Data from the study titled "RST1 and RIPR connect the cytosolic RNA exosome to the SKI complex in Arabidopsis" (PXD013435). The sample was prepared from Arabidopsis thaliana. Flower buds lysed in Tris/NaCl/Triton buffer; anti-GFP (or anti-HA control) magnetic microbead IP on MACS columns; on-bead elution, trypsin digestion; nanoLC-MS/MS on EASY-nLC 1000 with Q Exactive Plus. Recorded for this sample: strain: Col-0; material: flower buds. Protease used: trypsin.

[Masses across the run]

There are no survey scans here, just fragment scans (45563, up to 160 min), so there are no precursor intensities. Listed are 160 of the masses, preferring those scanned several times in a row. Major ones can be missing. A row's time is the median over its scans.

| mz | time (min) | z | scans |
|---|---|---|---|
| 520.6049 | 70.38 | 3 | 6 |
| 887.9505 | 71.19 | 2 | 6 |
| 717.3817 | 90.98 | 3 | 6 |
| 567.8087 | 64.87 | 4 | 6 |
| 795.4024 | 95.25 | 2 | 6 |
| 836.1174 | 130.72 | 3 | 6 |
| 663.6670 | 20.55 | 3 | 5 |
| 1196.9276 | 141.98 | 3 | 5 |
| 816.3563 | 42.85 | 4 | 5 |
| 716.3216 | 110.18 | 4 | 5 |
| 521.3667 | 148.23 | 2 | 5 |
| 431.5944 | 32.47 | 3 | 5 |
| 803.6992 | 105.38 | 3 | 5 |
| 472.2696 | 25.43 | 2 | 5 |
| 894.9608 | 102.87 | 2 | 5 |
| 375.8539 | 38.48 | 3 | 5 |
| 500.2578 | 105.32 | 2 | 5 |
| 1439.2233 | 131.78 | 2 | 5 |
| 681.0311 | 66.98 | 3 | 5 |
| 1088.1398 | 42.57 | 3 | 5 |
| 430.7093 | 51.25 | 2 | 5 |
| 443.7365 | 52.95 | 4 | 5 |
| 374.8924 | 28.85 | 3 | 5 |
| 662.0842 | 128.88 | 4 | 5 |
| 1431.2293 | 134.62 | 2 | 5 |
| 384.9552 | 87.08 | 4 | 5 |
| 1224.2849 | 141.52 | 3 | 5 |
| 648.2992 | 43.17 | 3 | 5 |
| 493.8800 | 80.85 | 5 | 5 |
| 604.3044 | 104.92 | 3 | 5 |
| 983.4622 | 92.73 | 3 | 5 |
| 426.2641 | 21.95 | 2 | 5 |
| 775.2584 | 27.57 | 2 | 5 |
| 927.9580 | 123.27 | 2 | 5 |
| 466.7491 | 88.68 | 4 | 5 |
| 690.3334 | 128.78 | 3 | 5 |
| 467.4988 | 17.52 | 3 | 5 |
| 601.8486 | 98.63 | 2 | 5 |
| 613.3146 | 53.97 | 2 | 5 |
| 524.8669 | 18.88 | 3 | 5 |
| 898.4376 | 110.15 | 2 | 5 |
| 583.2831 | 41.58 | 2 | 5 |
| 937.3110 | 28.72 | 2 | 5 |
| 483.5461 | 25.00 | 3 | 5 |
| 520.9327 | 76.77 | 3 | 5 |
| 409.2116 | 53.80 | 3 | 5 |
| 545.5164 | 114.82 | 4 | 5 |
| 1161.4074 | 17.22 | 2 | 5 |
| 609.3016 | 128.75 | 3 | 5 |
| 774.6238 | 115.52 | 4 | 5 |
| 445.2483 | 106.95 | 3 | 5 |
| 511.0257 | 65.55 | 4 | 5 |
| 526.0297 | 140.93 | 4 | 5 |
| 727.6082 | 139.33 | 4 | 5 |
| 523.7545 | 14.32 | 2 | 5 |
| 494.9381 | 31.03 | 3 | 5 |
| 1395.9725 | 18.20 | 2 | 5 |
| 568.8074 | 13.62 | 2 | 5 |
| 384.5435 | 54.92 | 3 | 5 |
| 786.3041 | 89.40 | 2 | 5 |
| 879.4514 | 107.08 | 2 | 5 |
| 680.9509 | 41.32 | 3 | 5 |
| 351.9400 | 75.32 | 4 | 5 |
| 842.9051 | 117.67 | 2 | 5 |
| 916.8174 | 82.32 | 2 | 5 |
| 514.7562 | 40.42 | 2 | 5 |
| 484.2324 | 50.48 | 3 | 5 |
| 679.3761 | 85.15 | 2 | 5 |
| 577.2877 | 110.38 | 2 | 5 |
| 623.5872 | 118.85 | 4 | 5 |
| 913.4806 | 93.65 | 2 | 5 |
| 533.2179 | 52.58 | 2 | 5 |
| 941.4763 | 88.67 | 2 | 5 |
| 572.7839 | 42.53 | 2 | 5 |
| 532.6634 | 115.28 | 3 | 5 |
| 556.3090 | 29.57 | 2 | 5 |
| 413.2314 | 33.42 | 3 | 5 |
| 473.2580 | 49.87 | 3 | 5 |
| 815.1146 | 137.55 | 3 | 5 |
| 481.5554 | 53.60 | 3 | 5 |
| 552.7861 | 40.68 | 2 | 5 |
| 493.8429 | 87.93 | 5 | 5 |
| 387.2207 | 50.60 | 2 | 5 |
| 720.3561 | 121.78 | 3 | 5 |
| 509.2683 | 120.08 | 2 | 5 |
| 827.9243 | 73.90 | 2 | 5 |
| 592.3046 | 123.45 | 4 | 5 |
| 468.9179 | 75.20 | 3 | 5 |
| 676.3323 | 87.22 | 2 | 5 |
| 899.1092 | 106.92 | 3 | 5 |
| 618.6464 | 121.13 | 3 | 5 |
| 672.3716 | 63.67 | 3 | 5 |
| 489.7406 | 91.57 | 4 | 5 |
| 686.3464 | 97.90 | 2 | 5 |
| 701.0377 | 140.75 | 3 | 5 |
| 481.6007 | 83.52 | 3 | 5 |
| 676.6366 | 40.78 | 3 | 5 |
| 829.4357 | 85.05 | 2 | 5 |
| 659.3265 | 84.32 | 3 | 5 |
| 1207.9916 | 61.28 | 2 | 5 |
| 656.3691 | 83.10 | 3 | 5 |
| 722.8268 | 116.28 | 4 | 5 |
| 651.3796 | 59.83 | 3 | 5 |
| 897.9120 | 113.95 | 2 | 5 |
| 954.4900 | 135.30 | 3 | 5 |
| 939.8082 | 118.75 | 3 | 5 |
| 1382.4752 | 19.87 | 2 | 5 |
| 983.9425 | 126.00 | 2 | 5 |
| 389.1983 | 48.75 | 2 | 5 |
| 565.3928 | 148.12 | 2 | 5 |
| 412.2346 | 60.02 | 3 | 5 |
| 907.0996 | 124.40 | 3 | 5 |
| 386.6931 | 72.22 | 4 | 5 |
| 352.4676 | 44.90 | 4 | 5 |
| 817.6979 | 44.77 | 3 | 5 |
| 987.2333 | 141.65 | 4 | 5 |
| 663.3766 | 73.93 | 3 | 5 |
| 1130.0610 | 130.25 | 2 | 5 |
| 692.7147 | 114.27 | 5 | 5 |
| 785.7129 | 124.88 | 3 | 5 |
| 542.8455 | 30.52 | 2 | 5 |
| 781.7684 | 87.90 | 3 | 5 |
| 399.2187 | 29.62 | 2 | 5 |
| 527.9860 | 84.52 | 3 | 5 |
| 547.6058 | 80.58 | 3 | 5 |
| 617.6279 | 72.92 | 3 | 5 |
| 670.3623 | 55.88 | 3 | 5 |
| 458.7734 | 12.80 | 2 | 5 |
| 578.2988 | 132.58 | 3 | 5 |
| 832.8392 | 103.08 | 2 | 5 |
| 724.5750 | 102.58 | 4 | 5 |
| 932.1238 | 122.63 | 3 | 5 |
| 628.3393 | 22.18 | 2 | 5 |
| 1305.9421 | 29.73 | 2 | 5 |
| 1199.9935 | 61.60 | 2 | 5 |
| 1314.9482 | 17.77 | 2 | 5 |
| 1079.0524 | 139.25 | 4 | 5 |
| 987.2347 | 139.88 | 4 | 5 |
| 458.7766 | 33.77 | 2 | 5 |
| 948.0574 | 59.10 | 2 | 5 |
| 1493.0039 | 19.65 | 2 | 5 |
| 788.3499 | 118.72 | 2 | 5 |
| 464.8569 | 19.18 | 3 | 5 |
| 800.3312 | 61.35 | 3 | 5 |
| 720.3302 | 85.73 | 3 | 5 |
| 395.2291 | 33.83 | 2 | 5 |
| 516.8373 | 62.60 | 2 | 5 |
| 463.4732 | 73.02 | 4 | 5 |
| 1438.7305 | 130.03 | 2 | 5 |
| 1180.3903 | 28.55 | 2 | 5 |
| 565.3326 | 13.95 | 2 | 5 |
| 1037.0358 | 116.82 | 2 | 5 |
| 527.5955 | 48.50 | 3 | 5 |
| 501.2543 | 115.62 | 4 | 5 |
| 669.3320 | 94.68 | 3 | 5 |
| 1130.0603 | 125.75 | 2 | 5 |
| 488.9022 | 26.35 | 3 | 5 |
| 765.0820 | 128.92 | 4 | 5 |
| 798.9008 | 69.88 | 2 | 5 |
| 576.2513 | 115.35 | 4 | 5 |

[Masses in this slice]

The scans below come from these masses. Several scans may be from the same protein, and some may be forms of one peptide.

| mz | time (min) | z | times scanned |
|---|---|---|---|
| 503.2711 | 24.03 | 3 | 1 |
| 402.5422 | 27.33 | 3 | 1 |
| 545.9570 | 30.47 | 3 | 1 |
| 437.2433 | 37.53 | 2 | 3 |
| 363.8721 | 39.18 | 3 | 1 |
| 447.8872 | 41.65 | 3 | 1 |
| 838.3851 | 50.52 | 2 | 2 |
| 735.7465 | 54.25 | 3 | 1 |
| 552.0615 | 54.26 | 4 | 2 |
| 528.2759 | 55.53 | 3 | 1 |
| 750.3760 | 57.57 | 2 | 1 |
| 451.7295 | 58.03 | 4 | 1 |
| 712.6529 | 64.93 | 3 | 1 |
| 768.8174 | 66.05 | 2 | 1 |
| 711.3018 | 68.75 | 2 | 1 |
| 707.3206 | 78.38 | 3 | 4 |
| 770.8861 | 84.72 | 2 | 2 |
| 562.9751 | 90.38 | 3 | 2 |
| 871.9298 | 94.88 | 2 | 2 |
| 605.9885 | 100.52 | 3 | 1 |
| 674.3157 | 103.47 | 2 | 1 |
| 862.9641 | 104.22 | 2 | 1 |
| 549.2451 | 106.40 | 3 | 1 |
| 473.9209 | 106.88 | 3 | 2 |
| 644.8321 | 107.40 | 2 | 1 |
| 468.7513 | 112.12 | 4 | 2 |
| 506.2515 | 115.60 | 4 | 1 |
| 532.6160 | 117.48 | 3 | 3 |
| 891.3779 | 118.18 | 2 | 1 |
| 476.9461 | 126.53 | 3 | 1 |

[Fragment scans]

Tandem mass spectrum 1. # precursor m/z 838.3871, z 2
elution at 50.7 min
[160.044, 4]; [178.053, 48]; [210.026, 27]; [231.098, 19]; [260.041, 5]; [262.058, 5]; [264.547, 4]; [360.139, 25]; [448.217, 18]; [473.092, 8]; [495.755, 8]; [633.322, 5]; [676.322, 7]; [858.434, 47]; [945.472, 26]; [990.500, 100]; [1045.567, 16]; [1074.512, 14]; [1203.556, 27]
Fragment matches: 231.10 [b2], 360.14 [b3], 633.32 [y7], 858.43 [y10], 945.47 [y11], 1074.51 [y12], 1203.56 [y13]
Candidates: {"TEEIEESPAGPSSGSAK": 0.90}
Protein: At4g33625 (At4g33625, Q8GXK1)

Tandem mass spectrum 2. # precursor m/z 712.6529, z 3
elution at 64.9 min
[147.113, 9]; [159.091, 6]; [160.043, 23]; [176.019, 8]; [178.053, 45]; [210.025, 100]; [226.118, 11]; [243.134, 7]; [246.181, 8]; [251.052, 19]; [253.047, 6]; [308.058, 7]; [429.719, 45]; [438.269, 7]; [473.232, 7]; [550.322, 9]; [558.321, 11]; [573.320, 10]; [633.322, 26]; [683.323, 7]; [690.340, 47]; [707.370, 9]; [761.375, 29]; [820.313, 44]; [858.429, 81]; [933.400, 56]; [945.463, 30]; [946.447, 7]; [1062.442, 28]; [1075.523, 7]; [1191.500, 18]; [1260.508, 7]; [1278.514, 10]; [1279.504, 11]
Relative to scan 1, this peptide measures about 460.18 Da heavier. The peaks in common include that scan's y7, y10 and y11. Shifted by that mass: scan 1's b3 to 820.31 (b6 here).
Fragment matches: 147.11 [y1], 226.12 [internal PAG], 243.13 [internal EI], 429.72 [y10 2+], 473.23 [y11 2+], 633.32 [y7], 690.34 [y8], 761.38 [y9], 820.31 [b6], 858.43 [y10], 933.40 [b7], 945.46 [y11], 1062.44 [b8], 1260.51 [b10-H2O], 1278.51 [b10]
Candidates: {"[Acetyl]-M[Oxidation]DRTEEIEESPAGPSSGSAK": 0.90}
Protein: At4g33625 (At4g33625, Q8GXK1)

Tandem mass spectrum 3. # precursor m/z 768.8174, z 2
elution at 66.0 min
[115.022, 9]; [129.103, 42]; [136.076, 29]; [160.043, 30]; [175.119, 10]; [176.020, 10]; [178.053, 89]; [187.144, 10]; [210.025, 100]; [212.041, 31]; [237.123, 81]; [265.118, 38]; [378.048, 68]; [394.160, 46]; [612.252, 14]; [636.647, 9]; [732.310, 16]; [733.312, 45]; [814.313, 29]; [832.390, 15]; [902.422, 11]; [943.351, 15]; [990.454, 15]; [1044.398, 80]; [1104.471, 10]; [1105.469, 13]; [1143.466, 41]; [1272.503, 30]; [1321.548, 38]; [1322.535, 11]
Fragment matches: 136.08 [Y immonium], 175.12 [y1], 237.12 [a2], 265.12 [b2], 394.16 [b3], 612.25 [y4], 814.31 [y6], 943.35 [y7], 1044.40 [y8], 1143.47 [y9], 1272.50 [y10]
Candidates: {"TYEVTESDYNC[Carbamidomethyl]R": 0.99}
Protein: 187-kDa microtubule-associated protein AIR9 (AIR9, F4IIU4)

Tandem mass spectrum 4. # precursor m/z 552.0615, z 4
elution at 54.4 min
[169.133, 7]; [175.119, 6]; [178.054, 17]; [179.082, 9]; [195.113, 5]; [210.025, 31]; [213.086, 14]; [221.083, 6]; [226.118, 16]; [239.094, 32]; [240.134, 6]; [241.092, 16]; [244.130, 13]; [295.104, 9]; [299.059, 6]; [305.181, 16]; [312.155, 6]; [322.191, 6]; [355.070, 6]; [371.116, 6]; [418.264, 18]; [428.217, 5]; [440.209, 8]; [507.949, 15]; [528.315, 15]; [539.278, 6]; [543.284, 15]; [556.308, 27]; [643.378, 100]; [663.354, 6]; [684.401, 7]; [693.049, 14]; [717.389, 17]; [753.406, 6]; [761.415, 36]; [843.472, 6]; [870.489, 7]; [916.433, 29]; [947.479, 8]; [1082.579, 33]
Fragment matches: 213.09 [internal PD], 226.12 [internal QP], 244.13 [internal DK], 305.18 [y3], 312.16 [internal PVD], 322.19 [y6 2+], 418.26 [y4], 440.21 [b5-NH3], 507.95 [y14 3+], 528.32 [y5-H2O], 539.28 [b6-NH3], 556.31 [b6], 643.38 [y6], 663.35 [y12 2+], 684.40 [b7], 693.05 [y20 3+], 761.42 [y14 2+], 1082.58 [y10]
Candidates: {"KAAEGVKPVDKPDVQPQLGTK": 0.90}
Protein: Nucleic acid-binding, OB-fold-like protein (At2g40660, Q93VB0)

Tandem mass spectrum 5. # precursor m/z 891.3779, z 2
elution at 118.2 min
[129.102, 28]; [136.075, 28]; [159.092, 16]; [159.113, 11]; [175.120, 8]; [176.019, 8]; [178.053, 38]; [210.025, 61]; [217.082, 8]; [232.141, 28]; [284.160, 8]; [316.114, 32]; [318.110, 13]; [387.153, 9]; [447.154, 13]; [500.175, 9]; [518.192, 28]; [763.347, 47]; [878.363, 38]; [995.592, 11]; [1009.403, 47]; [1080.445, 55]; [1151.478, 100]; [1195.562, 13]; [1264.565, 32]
Fragment matches: 175.12 [y1], 232.14 [y2], 316.11 [internal DEA], 318.11 [b3], 447.15 [b4], 500.18 [b5-H2O], 518.19 [b5], 763.35 [y7], 878.36 [y8], 1009.40 [y9], 1080.45 [y10], 1151.48 [y11], 1264.57 [y12]
Candidates: {"AMDEAIAAMN[Deamidated]GMDLDGR": 0.99}
Protein: Glycine-rich RNA-binding protein RZ1A (RZ1A, Q9LIN3)

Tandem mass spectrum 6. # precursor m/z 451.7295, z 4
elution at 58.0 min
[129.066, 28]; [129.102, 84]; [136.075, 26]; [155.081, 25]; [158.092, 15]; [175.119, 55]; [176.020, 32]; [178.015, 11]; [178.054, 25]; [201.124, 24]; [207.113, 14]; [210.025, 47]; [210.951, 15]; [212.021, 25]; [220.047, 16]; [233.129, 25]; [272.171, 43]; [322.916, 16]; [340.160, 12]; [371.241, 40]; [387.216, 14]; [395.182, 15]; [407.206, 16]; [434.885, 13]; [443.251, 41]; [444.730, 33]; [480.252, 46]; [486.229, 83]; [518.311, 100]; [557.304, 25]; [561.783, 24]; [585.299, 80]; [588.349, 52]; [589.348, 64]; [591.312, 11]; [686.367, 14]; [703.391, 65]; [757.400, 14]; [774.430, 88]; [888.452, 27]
Fragment matches: 136.08 [Y immonium], 158.09 [y1-NH3], 175.12 [y1], 340.16 [b3-NH3], 387.22 [y7 2+], 407.21 [y11 3+], 444.73 [y8 2+], 480.25 [y9 2+], 486.23 [b4], 557.30 [a5], 561.78 [y10 2+], 585.30 [b5], 888.45 [y8]
Candidates: {"AREEVPYAN[Deamidated]GNGLKER": 0.85, "another sequence or form": 0.15}
Protein: Serine/arginine-rich splicing factor RSZ22 (RSZ22, O81126)

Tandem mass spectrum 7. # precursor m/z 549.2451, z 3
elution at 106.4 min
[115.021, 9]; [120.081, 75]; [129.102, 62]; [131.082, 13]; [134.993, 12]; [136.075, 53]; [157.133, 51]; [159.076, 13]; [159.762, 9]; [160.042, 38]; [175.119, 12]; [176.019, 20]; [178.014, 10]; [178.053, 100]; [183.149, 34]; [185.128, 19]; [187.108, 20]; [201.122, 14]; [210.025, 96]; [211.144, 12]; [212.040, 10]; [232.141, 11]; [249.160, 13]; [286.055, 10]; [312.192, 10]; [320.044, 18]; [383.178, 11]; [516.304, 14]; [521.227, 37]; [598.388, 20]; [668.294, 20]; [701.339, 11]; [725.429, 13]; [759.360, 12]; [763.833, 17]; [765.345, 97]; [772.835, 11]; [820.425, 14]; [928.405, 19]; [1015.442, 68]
Fragment matches: 120.08 [F immonium], 131.08 [a2], 136.08 [Y immonium], 159.08 [b2], 175.12 [y1], 383.18 [y5 2+], 521.23 [y3], 668.29 [y4], 763.83 [y12-H2O 2+], 765.35 [y5], 772.84 [y12 2+], 928.41 [y6], 1015.44 [y7]
Candidates: {"TGSFTHSYPFC[Carbamidomethyl]WR": 0.99}
Protein: Isoleucine--tRNA ligase, cytoplasmic (At4g10320, F4JLM5)

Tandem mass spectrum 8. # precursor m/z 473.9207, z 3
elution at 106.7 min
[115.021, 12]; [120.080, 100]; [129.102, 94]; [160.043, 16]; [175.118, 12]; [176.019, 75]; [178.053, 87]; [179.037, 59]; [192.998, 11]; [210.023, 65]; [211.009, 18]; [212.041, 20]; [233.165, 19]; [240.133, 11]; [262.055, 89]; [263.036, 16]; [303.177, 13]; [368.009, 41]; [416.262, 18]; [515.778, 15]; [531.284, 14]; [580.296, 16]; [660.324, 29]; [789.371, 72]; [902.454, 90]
Fragment matches: 120.08 [F immonium], 175.12 [y1], 233.17 [a2], 303.18 [y2], 416.26 [y3], 515.78 [y8 2+], 531.28 [y4], 580.30 [y9 2+], 660.32 [y5], 789.37 [y6], 902.45 [y7]
Candidates: {"LFEKLEEDLQR": 0.99}
Protein: Uncharacterized protein T16O9.4 (T16O9.4, Q9C883)

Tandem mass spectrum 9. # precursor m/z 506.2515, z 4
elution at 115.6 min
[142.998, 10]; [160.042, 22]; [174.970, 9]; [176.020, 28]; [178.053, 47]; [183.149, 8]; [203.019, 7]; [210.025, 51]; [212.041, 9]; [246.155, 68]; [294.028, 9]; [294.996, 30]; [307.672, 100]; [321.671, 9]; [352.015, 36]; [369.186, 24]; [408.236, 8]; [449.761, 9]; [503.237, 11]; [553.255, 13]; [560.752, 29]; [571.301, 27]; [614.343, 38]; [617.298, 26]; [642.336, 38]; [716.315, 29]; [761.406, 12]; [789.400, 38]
Fragment matches: 246.16 [y2], 307.67 [y5 2+], 321.67 [b6 2+], 369.19 [internal DPR], 408.24 [b4], 503.24 [y8 2+], 560.75 [y9 2+], 571.30 [b5], 614.34 [y5], 617.30 [y10 2+], 642.34 [b6], 761.41 [a7], 789.40 [b7]
Candidates: {"RPPGYAFLDFEDPRDAR": 0.99}
Protein: Serine/arginine-rich splicing factor RSZ22 (RSZ22, O81126)

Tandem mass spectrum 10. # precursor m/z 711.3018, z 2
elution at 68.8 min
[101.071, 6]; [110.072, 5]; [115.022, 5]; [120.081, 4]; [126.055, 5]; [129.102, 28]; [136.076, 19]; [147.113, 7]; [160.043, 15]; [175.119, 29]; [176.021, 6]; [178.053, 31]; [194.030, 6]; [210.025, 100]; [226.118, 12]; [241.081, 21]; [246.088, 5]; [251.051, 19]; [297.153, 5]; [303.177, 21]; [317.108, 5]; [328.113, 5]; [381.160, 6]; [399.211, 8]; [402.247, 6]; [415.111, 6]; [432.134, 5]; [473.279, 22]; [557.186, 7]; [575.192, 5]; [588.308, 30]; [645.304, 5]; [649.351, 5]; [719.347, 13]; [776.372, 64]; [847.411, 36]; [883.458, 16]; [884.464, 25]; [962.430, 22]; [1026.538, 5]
Fragment matches: 101.07 [Q immonium], 175.12 [y1], 241.08 [b2-H2O], 303.18 [y2], 317.11 [internal DSN], 328.11 [b3-H2O], 402.25 [y3], 432.13 [internal DSND], 473.28 [y4], 557.19 [b5-H2O], 575.19 [b5], 588.31 [y5], 719.35 [y6], 776.37 [y7], 847.41 [y8], 962.43 [y9]
Candidates: {"[Acetyl]-TDSNDAGMDAVQR": 0.99}
Protein: Isopentenyl-diphosphate Delta-isomerase I, chloroplastic (IPP1, Q38929)

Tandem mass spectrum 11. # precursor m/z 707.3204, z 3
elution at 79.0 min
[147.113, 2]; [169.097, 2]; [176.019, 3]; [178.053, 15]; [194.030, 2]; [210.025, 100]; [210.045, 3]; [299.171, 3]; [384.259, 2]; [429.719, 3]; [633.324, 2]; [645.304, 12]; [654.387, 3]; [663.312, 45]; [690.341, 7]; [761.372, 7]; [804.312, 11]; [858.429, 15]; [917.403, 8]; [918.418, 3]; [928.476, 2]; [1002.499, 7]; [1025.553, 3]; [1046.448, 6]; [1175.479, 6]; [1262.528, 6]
Relative to scan 2, the neutral mass is about 16.00 Da lighter. Shared peaks include that scan's y1, y7, y8, y9, y10 and y10 2+. Shifted by that mass: scan 2's b6 to 804.31, b7 to 917.40, b8 to 1046.45, b10 to 1262.53.
Fragment matches: 147.11 [y1], 429.72 [y10 2+], 633.32 [y7], 690.34 [y8], 761.37 [y9], 804.31 [b6], 858.43 [y10], 917.40 [b7], 1046.45 [b8], 1175.48 [b9], 1262.53 [b10]
Candidates: {"[Acetyl]-MDRTEEIEESPAGPSSGSAK": 0.90}
Protein: At4g33625 (At4g33625, Q8GXK1)

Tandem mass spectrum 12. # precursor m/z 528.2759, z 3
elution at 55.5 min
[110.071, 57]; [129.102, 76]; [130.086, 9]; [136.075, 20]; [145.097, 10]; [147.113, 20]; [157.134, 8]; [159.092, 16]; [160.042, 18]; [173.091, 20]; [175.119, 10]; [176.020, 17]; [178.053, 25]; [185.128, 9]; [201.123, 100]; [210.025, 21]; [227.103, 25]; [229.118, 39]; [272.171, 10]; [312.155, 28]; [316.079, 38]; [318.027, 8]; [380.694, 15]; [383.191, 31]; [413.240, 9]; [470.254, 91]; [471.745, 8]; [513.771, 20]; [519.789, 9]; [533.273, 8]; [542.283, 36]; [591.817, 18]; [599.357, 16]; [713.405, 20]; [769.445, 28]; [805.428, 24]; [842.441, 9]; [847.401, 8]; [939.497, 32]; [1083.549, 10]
Fragment matches: 145.10 [internal TA-CO], 173.09 [internal TA], 175.12 [y1], 201.12 [a2], 227.10 [internal PE], 229.12 [b2], 312.16 [b3-H2O], 383.19 [b4-H2O], 470.25 [y9 2+], 513.77 [y10 2+], 533.27 [y11-H2O 2+], 542.28 [y11 2+], 591.82 [y12 2+], 599.36 [y6], 713.41 [y7], 842.44 [y8], 939.50 [y9], 1083.55 [y11]
Candidates: {"DLTAVGSPENAPAKGR": 0.99}
Protein: Pyrophosphate--fructose 6-phosphate 1-phosphotransferase subunit beta 1 (PFP-BETA1, Q8W4M5)

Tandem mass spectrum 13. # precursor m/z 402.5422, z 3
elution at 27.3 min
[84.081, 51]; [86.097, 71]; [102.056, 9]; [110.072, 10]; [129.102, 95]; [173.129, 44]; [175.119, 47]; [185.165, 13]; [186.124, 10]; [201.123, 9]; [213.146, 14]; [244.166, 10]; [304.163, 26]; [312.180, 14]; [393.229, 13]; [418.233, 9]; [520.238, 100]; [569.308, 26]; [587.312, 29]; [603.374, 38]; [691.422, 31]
Fragment matches: 84.08 [K-NH3 immonium], 102.06 [E immonium], 175.12 [y1], 186.12 [b2], 304.16 [y2], 520.24 [y4], 569.31 [b7-H2O], 587.31 [b7]
Candidates: {"KGASVGSVSEER": 0.90}
Protein: Peptidyl-prolyl cis-trans isomerase FKBP20-1 (FKBP20-1, Q9M2S7)

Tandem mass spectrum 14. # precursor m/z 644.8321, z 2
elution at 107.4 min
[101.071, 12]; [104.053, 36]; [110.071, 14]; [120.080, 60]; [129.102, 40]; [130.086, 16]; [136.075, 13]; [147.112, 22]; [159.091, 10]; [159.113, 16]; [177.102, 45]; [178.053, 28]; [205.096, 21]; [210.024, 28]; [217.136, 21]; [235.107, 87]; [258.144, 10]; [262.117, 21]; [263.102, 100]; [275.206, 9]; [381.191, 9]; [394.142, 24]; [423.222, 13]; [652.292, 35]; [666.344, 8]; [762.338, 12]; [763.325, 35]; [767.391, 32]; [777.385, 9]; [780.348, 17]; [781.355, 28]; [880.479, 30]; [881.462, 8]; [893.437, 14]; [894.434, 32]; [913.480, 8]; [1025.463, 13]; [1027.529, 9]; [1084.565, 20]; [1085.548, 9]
Fragment matches: 120.08 [F immonium], 129.10 [y1-H2O], 130.09 [y1-NH3], 147.11 [y1], 177.10 [a2], 205.10 [b2], 262.12 [b3], 275.21 [y2], 666.34 [y5], 767.39 [y6], 880.48 [y7], 1084.57 [y9]
Candidates: {"GFGFITFDEKK": 0.99}
Protein: Glycine-rich RNA-binding protein RZ1A (RZ1A, Q9LIN3)
Likely interfering peptide: DFMIQGGDFEK (2+, m/z 643.79): 263.10 [b2], 394.14 [b3], 423.22 [y3], 652.29 [y6], 780.35 [y7], 893.44 [y8]

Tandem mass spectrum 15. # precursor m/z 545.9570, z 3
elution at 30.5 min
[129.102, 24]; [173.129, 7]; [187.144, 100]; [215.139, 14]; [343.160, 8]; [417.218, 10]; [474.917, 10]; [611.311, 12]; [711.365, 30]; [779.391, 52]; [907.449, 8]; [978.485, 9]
Fragment matches: 187.14 [a2], 215.14 [b2], 417.22 [y5], 611.31 [y12 2+], 711.37 [y14 2+], 779.39 [y8], 907.45 [y9], 978.49 [y10]
Candidates: {"TITVDKAQPHQGGAGR": 0.90}
Protein: Glycine-rich RNA-binding protein RZ1A (RZ1A, Q9LIN3)

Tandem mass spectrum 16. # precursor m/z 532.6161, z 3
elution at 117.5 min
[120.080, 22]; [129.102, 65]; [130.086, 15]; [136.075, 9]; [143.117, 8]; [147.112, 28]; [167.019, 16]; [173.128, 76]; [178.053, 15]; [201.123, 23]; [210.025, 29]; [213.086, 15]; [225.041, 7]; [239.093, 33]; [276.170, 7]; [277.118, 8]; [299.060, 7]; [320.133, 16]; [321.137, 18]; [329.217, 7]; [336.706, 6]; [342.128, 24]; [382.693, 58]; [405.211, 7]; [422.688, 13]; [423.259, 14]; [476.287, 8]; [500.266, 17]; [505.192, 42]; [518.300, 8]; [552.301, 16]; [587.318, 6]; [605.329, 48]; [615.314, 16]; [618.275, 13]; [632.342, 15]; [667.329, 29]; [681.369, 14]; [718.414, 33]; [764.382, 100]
Fragment matches: 120.08 [F immonium], 129.10 [y1-H2O], 130.09 [y1-NH3], 136.08 [Y immonium], 147.11 [y1], 173.13 [a2], 201.12 [b2], 213.09 [internal PD], 276.17 [internal KF], 277.12 [internal FE], 329.22 [b3], 342.13 [internal PDE], 382.69 [y6 2+], 405.21 [internal KFE], 423.26 [y3], 476.29 [b4], 505.19 [internal PDEY], 518.30 [internal LKFE], 552.30 [y4], 587.32 [b5-H2O], 605.33 [b5], 618.28 [internal PDEYI], 667.33 [y5], 718.41 [b6], 764.38 [y6]
Candidates: {"SLKFELNPDEYIK": 0.99}
Protein: Jacalin-related lectin 23 (JAL23, O80948)

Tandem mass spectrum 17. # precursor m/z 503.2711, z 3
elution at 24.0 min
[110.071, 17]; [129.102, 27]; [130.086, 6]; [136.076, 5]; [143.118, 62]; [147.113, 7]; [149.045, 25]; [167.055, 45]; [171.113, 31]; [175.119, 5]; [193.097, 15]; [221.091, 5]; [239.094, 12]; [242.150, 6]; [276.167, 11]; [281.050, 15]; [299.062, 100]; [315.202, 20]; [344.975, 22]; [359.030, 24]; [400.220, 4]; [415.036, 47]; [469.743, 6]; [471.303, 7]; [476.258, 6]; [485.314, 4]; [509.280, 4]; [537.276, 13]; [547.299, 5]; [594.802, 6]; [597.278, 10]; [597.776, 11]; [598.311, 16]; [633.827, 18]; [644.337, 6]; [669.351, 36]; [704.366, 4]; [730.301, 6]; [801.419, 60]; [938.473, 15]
Fragment matches: 110.07 [H immonium], 143.12 [a2], 171.11 [b2], 175.12 [y1], 242.15 [b3], 400.22 [b5], 469.74 [y9 2+], 537.28 [b12-H2O 2+], 598.31 [y12 2+], 633.83 [y13 2+], 669.35 [y14 2+], 704.37 [y7], 801.42 [y8], 938.47 [y9]
Candidates: {"AVAASAVHPASEGGKR": 0.99}
Protein: Dihydrolipoyllysine-residue acetyltransferase component 5 of pyruvate dehydrogenase complex, chloroplastic (EMB3003, Q9C8P0)

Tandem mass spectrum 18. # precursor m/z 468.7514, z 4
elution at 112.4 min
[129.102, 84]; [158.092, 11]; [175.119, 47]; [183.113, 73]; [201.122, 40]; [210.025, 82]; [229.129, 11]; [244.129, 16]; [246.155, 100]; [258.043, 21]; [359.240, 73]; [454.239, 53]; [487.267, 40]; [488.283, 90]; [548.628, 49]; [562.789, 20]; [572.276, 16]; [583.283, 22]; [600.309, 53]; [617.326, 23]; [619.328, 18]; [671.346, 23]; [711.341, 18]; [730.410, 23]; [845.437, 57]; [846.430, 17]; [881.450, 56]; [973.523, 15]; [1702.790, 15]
Fragment matches: 158.09 [y1-NH3], 175.12 [y1], 201.12 [a2], 229.13 [y2-NH3], 244.13 [internal KD], 246.16 [y2], 359.24 [y3], 454.24 [b4-H2O], 487.27 [y8 2+], 488.28 [y4], 548.63 [y14 3+], 562.79 [b10-H2O 2+], 583.28 [b5-H2O], 617.33 [y5], 619.33 [b11-H2O 2+], 711.34 [b6-H2O], 730.41 [y6], 845.44 [y7], 881.45 [b8-H2O], 973.52 [y8]
Candidates: {"EVSREQAVKDLEEIAR": 0.99}
Protein: At4g33625 (At4g33625, Q8GXK1)

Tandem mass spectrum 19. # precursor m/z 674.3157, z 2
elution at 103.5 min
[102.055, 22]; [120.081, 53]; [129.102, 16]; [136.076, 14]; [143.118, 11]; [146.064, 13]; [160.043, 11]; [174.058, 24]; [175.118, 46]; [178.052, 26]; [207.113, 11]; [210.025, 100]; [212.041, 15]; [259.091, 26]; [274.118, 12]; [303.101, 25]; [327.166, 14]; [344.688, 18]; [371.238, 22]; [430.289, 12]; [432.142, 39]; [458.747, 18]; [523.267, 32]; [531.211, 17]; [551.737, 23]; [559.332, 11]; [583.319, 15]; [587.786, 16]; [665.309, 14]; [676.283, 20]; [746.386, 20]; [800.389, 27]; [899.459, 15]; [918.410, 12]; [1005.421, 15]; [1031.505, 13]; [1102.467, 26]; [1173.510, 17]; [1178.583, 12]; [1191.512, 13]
Fragment matches: 102.06 [E immonium], 146.06 [a1], 174.06 [b1], 175.12 [y1], 303.10 [b2], 344.69 [y5 2+], 430.29 [y3], 432.14 [b3], 458.75 [y7 2+], 523.27 [y8 2+], 531.21 [b4], 559.33 [y4], 587.79 [y9 2+], 665.31 [p-H2O 2+], 800.39 [y6-NH3], 899.46 [y7-NH3], 1173.51 [b9]
Candidates: {"[Acetyl]-MEEVEEEVRR": 0.99}
Protein: Uncharacterized protein T16O9.4 (T16O9.4, Q9C883)

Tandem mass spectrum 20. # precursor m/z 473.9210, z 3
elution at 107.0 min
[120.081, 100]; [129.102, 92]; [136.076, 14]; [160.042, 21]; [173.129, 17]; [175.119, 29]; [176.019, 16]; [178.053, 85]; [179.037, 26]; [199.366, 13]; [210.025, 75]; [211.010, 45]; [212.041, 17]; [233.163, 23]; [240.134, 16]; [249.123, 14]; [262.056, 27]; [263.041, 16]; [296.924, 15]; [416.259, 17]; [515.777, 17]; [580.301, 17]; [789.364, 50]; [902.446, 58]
Same precursor as scan 8 and at about the same time. Recurring here: scan 8's y1, y3, y6, y7, y8 2+ and y9 2+.
Fragment matches: 120.08 [F immonium], 175.12 [y1], 233.16 [a2], 416.26 [y3], 515.78 [y8 2+], 580.30 [y9 2+], 789.36 [y6], 902.45 [y7]
Candidates: {"LFEKLEEDLQR": 0.99}
Protein: Uncharacterized protein T16O9.4 (T16O9.4, Q9C883)

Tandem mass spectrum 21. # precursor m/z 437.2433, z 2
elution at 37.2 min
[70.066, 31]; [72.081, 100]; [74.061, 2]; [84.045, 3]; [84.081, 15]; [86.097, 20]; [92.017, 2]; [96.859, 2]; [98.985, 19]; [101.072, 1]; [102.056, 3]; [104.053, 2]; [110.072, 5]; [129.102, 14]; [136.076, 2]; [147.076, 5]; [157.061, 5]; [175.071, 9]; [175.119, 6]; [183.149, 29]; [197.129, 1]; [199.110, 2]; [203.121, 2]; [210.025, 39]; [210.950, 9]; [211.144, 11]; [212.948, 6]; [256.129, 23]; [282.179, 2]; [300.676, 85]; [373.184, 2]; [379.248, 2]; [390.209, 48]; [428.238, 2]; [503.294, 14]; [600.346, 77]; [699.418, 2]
Fragment matches: 70.07 [P immonium], 72.08 [V immonium], 86.10 [L/I immonium], 147.08 [a2], 157.06 [b2-H2O], 175.07 [b2], 175.12 [y1], 183.15 [internal PI-CO], 197.13 [internal VP], 211.14 [internal PI], 256.13 [b3-H2O], 282.18 [internal PIA], 300.68 [y6 2+], 373.18 [y4-NH3], 390.21 [y4], 428.24 [p-H2O 2+], 503.29 [y5], 600.35 [y6], 699.42 [y7]
Candidates: {"SSVPIASGR": 0.99}
Protein: Peptidase A1 domain-containing protein (At3g54400, A0A384KZH7)

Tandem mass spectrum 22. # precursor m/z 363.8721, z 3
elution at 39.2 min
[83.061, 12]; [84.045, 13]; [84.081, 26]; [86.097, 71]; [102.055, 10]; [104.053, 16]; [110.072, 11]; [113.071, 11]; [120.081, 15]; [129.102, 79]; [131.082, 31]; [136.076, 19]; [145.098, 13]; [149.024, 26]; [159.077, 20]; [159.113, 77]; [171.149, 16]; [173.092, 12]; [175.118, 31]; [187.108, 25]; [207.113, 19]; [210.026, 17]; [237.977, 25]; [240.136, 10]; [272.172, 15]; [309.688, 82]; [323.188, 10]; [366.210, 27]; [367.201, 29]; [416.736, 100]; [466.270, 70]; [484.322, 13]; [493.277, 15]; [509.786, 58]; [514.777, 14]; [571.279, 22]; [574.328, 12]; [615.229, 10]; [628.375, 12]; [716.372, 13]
Fragment matches: 86.10 [L/I immonium], 131.08 [a2], 159.08 [b2], 159.11 [internal SV-CO], 175.12 [y1], 187.11 [internal SV], 240.14 [b3-H2O], 309.69 [y5 2+], 367.20 [y6 2+], 416.74 [y7 2+], 466.27 [y8 2+], 509.79 [y9 2+], 716.37 [y6-NH3]
Candidates: {"ASVVDSSIRR": 0.99}
Protein: Uncharacterized protein T16O9.4 (T16O9.4, Q9C883)

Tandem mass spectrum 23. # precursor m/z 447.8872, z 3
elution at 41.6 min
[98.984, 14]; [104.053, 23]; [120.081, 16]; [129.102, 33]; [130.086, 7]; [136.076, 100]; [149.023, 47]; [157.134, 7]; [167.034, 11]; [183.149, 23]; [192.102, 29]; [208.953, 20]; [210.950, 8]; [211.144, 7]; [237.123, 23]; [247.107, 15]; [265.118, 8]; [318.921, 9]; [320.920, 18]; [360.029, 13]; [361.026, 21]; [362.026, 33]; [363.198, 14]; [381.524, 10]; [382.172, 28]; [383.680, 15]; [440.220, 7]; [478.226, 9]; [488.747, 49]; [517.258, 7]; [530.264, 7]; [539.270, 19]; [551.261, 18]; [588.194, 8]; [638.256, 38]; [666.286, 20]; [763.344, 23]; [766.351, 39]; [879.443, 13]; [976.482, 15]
Fragment matches: 136.08 [Y immonium], 183.15 [internal PI-CO], 211.14 [internal PI], 237.12 [a2], 247.11 [b2-H2O], 265.12 [b2], 363.20 [y3], 383.68 [y6 2+], 440.22 [y7 2+], 478.23 [y4], 488.75 [y8 2+], 530.26 [y9-H2O 2+], 539.27 [y9 2+], 638.26 [y5], 766.35 [y6], 879.44 [y7], 976.48 [y8]
Candidates: {"YTTPIKC[Carbamidomethyl]DSTR": 0.99}
Protein: Transmembrane 9 superfamily member 11 (TMN11, Q9FYQ8)

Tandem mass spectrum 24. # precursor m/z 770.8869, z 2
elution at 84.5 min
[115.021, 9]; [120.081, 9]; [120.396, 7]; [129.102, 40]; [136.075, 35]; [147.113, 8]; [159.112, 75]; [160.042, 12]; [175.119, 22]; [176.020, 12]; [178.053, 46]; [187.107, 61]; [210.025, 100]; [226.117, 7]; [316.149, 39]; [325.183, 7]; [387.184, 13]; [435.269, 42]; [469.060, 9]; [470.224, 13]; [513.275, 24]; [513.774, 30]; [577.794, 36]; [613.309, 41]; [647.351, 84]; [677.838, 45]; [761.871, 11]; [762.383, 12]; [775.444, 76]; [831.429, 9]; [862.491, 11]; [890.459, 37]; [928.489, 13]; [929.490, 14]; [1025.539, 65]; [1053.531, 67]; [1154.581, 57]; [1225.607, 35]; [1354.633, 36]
Fragment matches: 120.08 [F immonium], 136.08 [Y immonium], 159.11 [a2], 175.12 [y1], 187.11 [b2], 316.15 [b3], 387.18 [b4], 435.27 [y3], 470.22 [b5-H2O], 577.79 [y9 2+], 613.31 [y10 2+], 647.35 [y5], 677.84 [y11 2+], 761.87 [p-H2O 2+], 762.38 [p-NH3 2+], 775.44 [y6], 890.46 [y7], 1053.53 [y8], 1154.58 [y9], 1225.61 [y10]
Candidates: {"SVEATYDKPDIFR": 0.99}
Protein: Jacalin-related lectin 23 (JAL23, O80948)

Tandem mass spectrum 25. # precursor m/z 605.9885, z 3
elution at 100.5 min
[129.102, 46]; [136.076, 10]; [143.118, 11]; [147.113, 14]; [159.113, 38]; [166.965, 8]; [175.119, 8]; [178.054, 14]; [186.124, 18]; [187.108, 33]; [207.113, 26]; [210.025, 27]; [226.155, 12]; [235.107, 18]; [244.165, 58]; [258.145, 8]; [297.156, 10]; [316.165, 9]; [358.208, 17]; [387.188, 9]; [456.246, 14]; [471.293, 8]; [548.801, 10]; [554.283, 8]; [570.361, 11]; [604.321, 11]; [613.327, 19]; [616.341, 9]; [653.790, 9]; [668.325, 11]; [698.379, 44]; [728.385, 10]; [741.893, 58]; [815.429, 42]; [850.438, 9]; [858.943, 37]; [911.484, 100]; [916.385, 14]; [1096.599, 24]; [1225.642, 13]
Fragment matches: 129.10 [y1-H2O], 147.11 [y1], 159.11 [a2], 186.12 [internal GK], 187.11 [b2], 207.11 [internal SF-CO], 226.16 [y2-H2O], 235.11 [internal SF], 244.17 [y2], 258.15 [internal SGI], 316.17 [b3-H2O], 358.21 [y3], 387.19 [internal SGIE], 456.25 [y8 2+], 471.29 [y4], 548.80 [y10 2+], 554.28 [internal PEDVL], 570.36 [y5], 604.32 [y11-H2O 2+], 613.33 [y11 2+], 668.33 [internal PEDVLN], 698.38 [y13 2+], 741.89 [y14 2+], 815.43 [y15 2+], 850.44 [y16-NH3 2+], 858.94 [y16 2+], 911.48 [y8], 1096.60 [y10], 1225.64 [y11]
Candidates: {"VSFSGIEGKPEDVLNPK": 0.99}
Protein: Nucleic acid-binding, OB-fold-like protein (At2g40660, Q93VB0)

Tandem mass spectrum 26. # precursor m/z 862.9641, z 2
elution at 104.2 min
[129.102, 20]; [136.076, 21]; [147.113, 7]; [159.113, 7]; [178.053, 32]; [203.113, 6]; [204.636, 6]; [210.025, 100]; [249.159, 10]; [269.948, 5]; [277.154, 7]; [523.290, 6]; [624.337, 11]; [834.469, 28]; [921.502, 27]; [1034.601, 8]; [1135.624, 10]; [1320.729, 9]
Fragment matches: 129.10 [y1-H2O], 136.08 [Y immonium], 147.11 [y1], 249.16 [a2], 277.15 [b2], 523.29 [y4], 624.34 [y5], 834.47 [y7], 921.50 [y8], 1034.60 [y9], 1135.62 [y10], 1320.73 [y12]
Candidates: {"IYQGQTISPITFQTK": 0.99}
Protein: Thiosulfate/3-mercaptopyruvate sulfurtransferase 2 (STR2, Q24JL3)

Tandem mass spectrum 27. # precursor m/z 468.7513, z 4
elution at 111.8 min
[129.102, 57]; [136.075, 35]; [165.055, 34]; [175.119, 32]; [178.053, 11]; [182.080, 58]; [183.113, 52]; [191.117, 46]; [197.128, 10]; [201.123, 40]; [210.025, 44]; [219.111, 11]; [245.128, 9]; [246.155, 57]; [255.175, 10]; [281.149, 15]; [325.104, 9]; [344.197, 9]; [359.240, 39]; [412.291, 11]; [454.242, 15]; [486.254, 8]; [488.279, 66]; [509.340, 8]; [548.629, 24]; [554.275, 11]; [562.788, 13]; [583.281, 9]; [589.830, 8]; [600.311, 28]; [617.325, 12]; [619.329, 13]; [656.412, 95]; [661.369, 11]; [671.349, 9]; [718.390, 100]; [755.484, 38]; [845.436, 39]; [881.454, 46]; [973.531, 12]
The same precursor as scan 18. Shared peaks include scan 18's y1, y2, y3, y4, y5, y7, y8 and y14 3+.
Fragment matches: 175.12 [y1], 201.12 [a2], 246.16 [y2], 359.24 [y3], 454.24 [b4-H2O], 486.25 [internal KDLE], 488.28 [y4], 548.63 [y14 3+], 562.79 [b10-H2O 2+], 583.28 [b5-H2O], 617.33 [y5], 619.33 [b11-H2O 2+], 845.44 [y7], 881.45 [b8-H2O], 973.53 [y8]
Candidates: {"EVSREQAVKDLEEIAR": 0.99}
Protein: At4g33625 (At4g33625, Q8GXK1)

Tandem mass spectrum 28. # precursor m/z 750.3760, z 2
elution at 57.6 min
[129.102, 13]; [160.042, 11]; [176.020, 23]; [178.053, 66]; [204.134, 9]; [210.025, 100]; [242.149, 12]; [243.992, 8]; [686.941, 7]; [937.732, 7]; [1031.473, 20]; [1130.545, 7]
Fragment matches: 129.10 [y1-H2O], 204.13 [y2], 242.15 [b3], 1031.47 [y10], 1130.55 [y11]
Candidates: {"AGLQVDNGANEQVGK": 0.90}
Protein: Auxin efflux carrier component 7 (PIN7, Q940Y5)

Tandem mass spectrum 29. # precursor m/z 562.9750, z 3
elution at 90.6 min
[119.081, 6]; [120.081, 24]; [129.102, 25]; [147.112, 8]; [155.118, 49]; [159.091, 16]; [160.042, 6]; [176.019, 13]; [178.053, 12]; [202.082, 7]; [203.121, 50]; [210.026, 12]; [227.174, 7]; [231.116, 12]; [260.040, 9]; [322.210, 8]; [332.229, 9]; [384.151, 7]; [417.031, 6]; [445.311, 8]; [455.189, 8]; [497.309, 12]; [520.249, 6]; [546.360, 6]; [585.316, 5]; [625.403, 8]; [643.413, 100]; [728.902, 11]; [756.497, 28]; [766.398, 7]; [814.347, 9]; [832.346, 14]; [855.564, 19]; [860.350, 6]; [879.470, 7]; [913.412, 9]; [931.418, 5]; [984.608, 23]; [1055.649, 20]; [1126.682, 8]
Fragment matches: 129.10 [y1-H2O], 147.11 [y1], 203.12 [a2], 231.12 [b2], 322.21 [y6 2+], 332.23 [y3], 445.31 [y4], 497.31 [internal PTIGK], 546.36 [y5], 625.40 [y6-H2O], 643.41 [y6], 728.90 [y15 2+], 756.50 [y7], 832.35 [b9], 855.56 [y8], 913.41 [b10-H2O], 931.42 [b10], 984.61 [y9], 1055.65 [y10], 1126.68 [y11]
Candidates: {"VMGTGDAAEVIPTIGKK": 0.99}
Protein: Transmembrane 9 superfamily member 11 (TMN11, Q9FYQ8)

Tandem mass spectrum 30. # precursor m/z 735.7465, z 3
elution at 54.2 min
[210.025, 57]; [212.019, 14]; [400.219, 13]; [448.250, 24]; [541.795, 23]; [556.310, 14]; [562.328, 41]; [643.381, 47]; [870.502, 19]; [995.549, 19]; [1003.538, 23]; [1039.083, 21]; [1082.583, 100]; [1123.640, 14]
The same neutral mass as scan 4, in a different charge state and at about the same time. Shared peaks include that scan's b6, y6 and y10.
Fragment matches: 400.22 [b4], 541.80 [y10 2+], 556.31 [b6], 562.33 [b11 2+], 643.38 [y6], 870.50 [y8], 995.55 [b10], 1003.54 [y19 2+], 1082.58 [y10], 1123.64 [b11]
Candidates: {"KAAEGVKPVDKPDVQPQLGTK": 0.90}
Protein: Nucleic acid-binding, OB-fold-like protein (At2g40660, Q93VB0)

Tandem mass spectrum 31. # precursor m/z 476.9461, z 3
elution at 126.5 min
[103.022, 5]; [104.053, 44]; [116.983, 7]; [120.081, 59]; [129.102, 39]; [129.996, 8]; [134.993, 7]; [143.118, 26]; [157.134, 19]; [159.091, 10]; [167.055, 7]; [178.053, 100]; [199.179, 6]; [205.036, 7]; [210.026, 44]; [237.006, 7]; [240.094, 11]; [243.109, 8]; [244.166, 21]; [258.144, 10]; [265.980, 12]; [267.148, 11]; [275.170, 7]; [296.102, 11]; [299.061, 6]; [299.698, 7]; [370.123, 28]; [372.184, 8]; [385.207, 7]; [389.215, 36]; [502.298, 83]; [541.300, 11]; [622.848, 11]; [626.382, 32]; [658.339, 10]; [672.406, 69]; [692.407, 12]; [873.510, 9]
Fragment matches: 104.05 [M immonium], 129.10 [y1-H2O], 258.14 [y2-NH3], 275.17 [y2], 372.18 [y3-NH3], 385.21 [internal LGDV], 389.22 [y3], 502.30 [y4], 626.38 [b6], 672.41 [y6]
Candidates: {"IKLGDVMGILNQK": 0.90}
Protein: Large ribosomal subunit protein bL19cz (At4g17560, Q8W463)

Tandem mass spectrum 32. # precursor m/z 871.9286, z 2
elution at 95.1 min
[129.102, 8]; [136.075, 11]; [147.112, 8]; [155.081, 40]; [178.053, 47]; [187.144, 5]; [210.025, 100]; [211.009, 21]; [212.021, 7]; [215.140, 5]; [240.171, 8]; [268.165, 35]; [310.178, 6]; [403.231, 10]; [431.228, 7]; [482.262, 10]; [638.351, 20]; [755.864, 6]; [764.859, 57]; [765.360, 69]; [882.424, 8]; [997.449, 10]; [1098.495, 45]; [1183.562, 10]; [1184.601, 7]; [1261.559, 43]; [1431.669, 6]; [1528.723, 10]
Fragment matches: 129.10 [y1-H2O], 136.08 [Y immonium], 147.11 [y1], 155.08 [internal PG], 187.14 [a2], 215.14 [b2], 268.17 [internal PGL], 310.18 [y2], 431.23 [internal PGLY], 482.26 [y4], 638.35 [y6], 755.86 [y14-H2O 2+], 764.86 [y14 2+], 765.36 [y14 2+ isotope], 882.42 [y8], 997.45 [y9], 1098.50 [y10], 1261.56 [y11], 1431.67 [y13], 1528.72 [y14]
Candidates: {"ITPGLYTDEN[Deamidated]GVATYK": 0.98}
Protein: Nucleic acid-binding, OB-fold-like protein (At2g40660, Q93VB0)

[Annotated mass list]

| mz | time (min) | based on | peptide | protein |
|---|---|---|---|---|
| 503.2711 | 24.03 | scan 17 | AVAASAVHPASEGGKR | EMB3003 |
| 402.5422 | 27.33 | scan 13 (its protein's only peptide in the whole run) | KGASVGSVSEER | FKBP20-1 (rests on one peptide) |
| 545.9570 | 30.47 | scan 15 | TITVDKAQPHQGGAGR | RZ1A |
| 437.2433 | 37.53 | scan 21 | SSVPIASGR | Peptidase A1 domain-containing protein (A0A384KZH7) |
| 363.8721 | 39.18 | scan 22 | ASVVDSSIRR | T16O9.4 |
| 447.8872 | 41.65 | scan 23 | YTTPIKC[Carbamidomethyl]DSTR | TMN11 |
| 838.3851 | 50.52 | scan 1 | TEEIEESPAGPSSGSAK | At4g33625 (Q8GXK1) |
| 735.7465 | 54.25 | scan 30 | KAAEGVKPVDKPDVQPQLGTK | Nucleic acid-binding, OB-fold-like protein (Q93VB0) |
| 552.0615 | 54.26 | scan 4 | KAAEGVKPVDKPDVQPQLGTK | Nucleic acid-binding, OB-fold-like protein (Q93VB0) |
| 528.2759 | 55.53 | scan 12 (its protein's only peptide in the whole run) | DLTAVGSPENAPAKGR | PFP-BETA1 (rests on one peptide) |
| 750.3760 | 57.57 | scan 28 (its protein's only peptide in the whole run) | AGLQVDNGANEQVGK | PIN7 (rests on one peptide) |
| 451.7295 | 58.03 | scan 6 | AREEVPYAN[Deamidated]GNGLKER | RSZ22 |
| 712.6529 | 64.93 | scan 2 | [Acetyl]-M[Oxidation]DRTEEIEESPAGPSSGSAK | At4g33625 (Q8GXK1) |
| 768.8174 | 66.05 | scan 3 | TYEVTESDYNC[Carbamidomethyl]R | AIR9 |
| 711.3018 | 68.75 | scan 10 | [Acetyl]-TDSNDAGMDAVQR | IPP1 |
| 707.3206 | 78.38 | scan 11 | [Acetyl]-MDRTEEIEESPAGPSSGSAK | At4g33625 (Q8GXK1) |
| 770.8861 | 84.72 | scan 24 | SVEATYDKPDIFR | JAL23 |
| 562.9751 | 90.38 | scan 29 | VMGTGDAAEVIPTIGKK | TMN11 |
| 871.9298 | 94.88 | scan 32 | ITPGLYTDEN[Deamidated]GVATYK | Nucleic acid-binding, OB-fold-like protein (Q93VB0) |
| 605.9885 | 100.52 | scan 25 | VSFSGIEGKPEDVLNPK | Nucleic acid-binding, OB-fold-like protein (Q93VB0) |
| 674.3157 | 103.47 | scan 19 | [Acetyl]-MEEVEEEVRR | T16O9.4 |
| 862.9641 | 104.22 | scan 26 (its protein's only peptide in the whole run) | IYQGQTISPITFQTK | STR2 (rests on one peptide) |
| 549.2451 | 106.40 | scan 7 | TGSFTHSYPFC[Carbamidomethyl]WR | At4g10320 |
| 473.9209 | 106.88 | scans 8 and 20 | LFEKLEEDLQR | T16O9.4 |
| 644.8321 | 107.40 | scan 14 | GFGFITFDEKK | RZ1A |
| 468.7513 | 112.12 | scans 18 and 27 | EVSREQAVKDLEEIAR | At4g33625 (Q8GXK1) |
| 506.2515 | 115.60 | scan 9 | RPPGYAFLDFEDPRDAR | RSZ22 |
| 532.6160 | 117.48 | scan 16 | SLKFELNPDEYIK | JAL23 |
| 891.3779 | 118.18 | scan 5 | AMDEAIAAMN[Deamidated]GMDLDGR | RZ1A |
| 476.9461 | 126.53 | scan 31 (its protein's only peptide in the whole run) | IKLGDVMGILNQK | At4g17560 (rests on one peptide) |

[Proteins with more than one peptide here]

- Scans 1, 2, 11, 18 and 27: 3 peptides of At4g33625 (At4g33625, Q8GXK1). These scans cover residues 1-20 and 166-181 of its 200 residues.
- Scans 4, 25, 30 and 32: 3 peptides of Nucleic acid-binding, OB-fold-like protein (At2g40660, Q93VB0). These scans cover residues 171-191, 330-346 and 353-368 of its 389 residues.
- Scans 5, 14 and 15: 3 peptides of Glycine-rich RNA-binding protein RZ1A (RZ1A, Q9LIN3). These scans cover residues 49-92 of its 245 residues.
- Scans 6 and 9: 2 peptides of Serine/arginine-rich splicing factor RSZ22 (RSZ22, O81126). These scans cover residues 36-52 and 180-195 of its 200 residues.
- Scans 8, 19, 20 and 22: 3 peptides of Uncharacterized protein T16O9.4 (T16O9.4, Q9C883). These scans cover residues 1-10, 40-49 and 64-74 of its 387 residues.
- Scans 16 and 24: 2 peptides of Jacalin-related lectin 23 (JAL23, O80948). These scans cover residues 221-246 of its 459 residues.
- Scans 23 and 29: 2 peptides of Transmembrane 9 superfamily member 11 (TMN11, Q9FYQ8). These scans cover residues 187-203 and 238-248 of its 658 residues.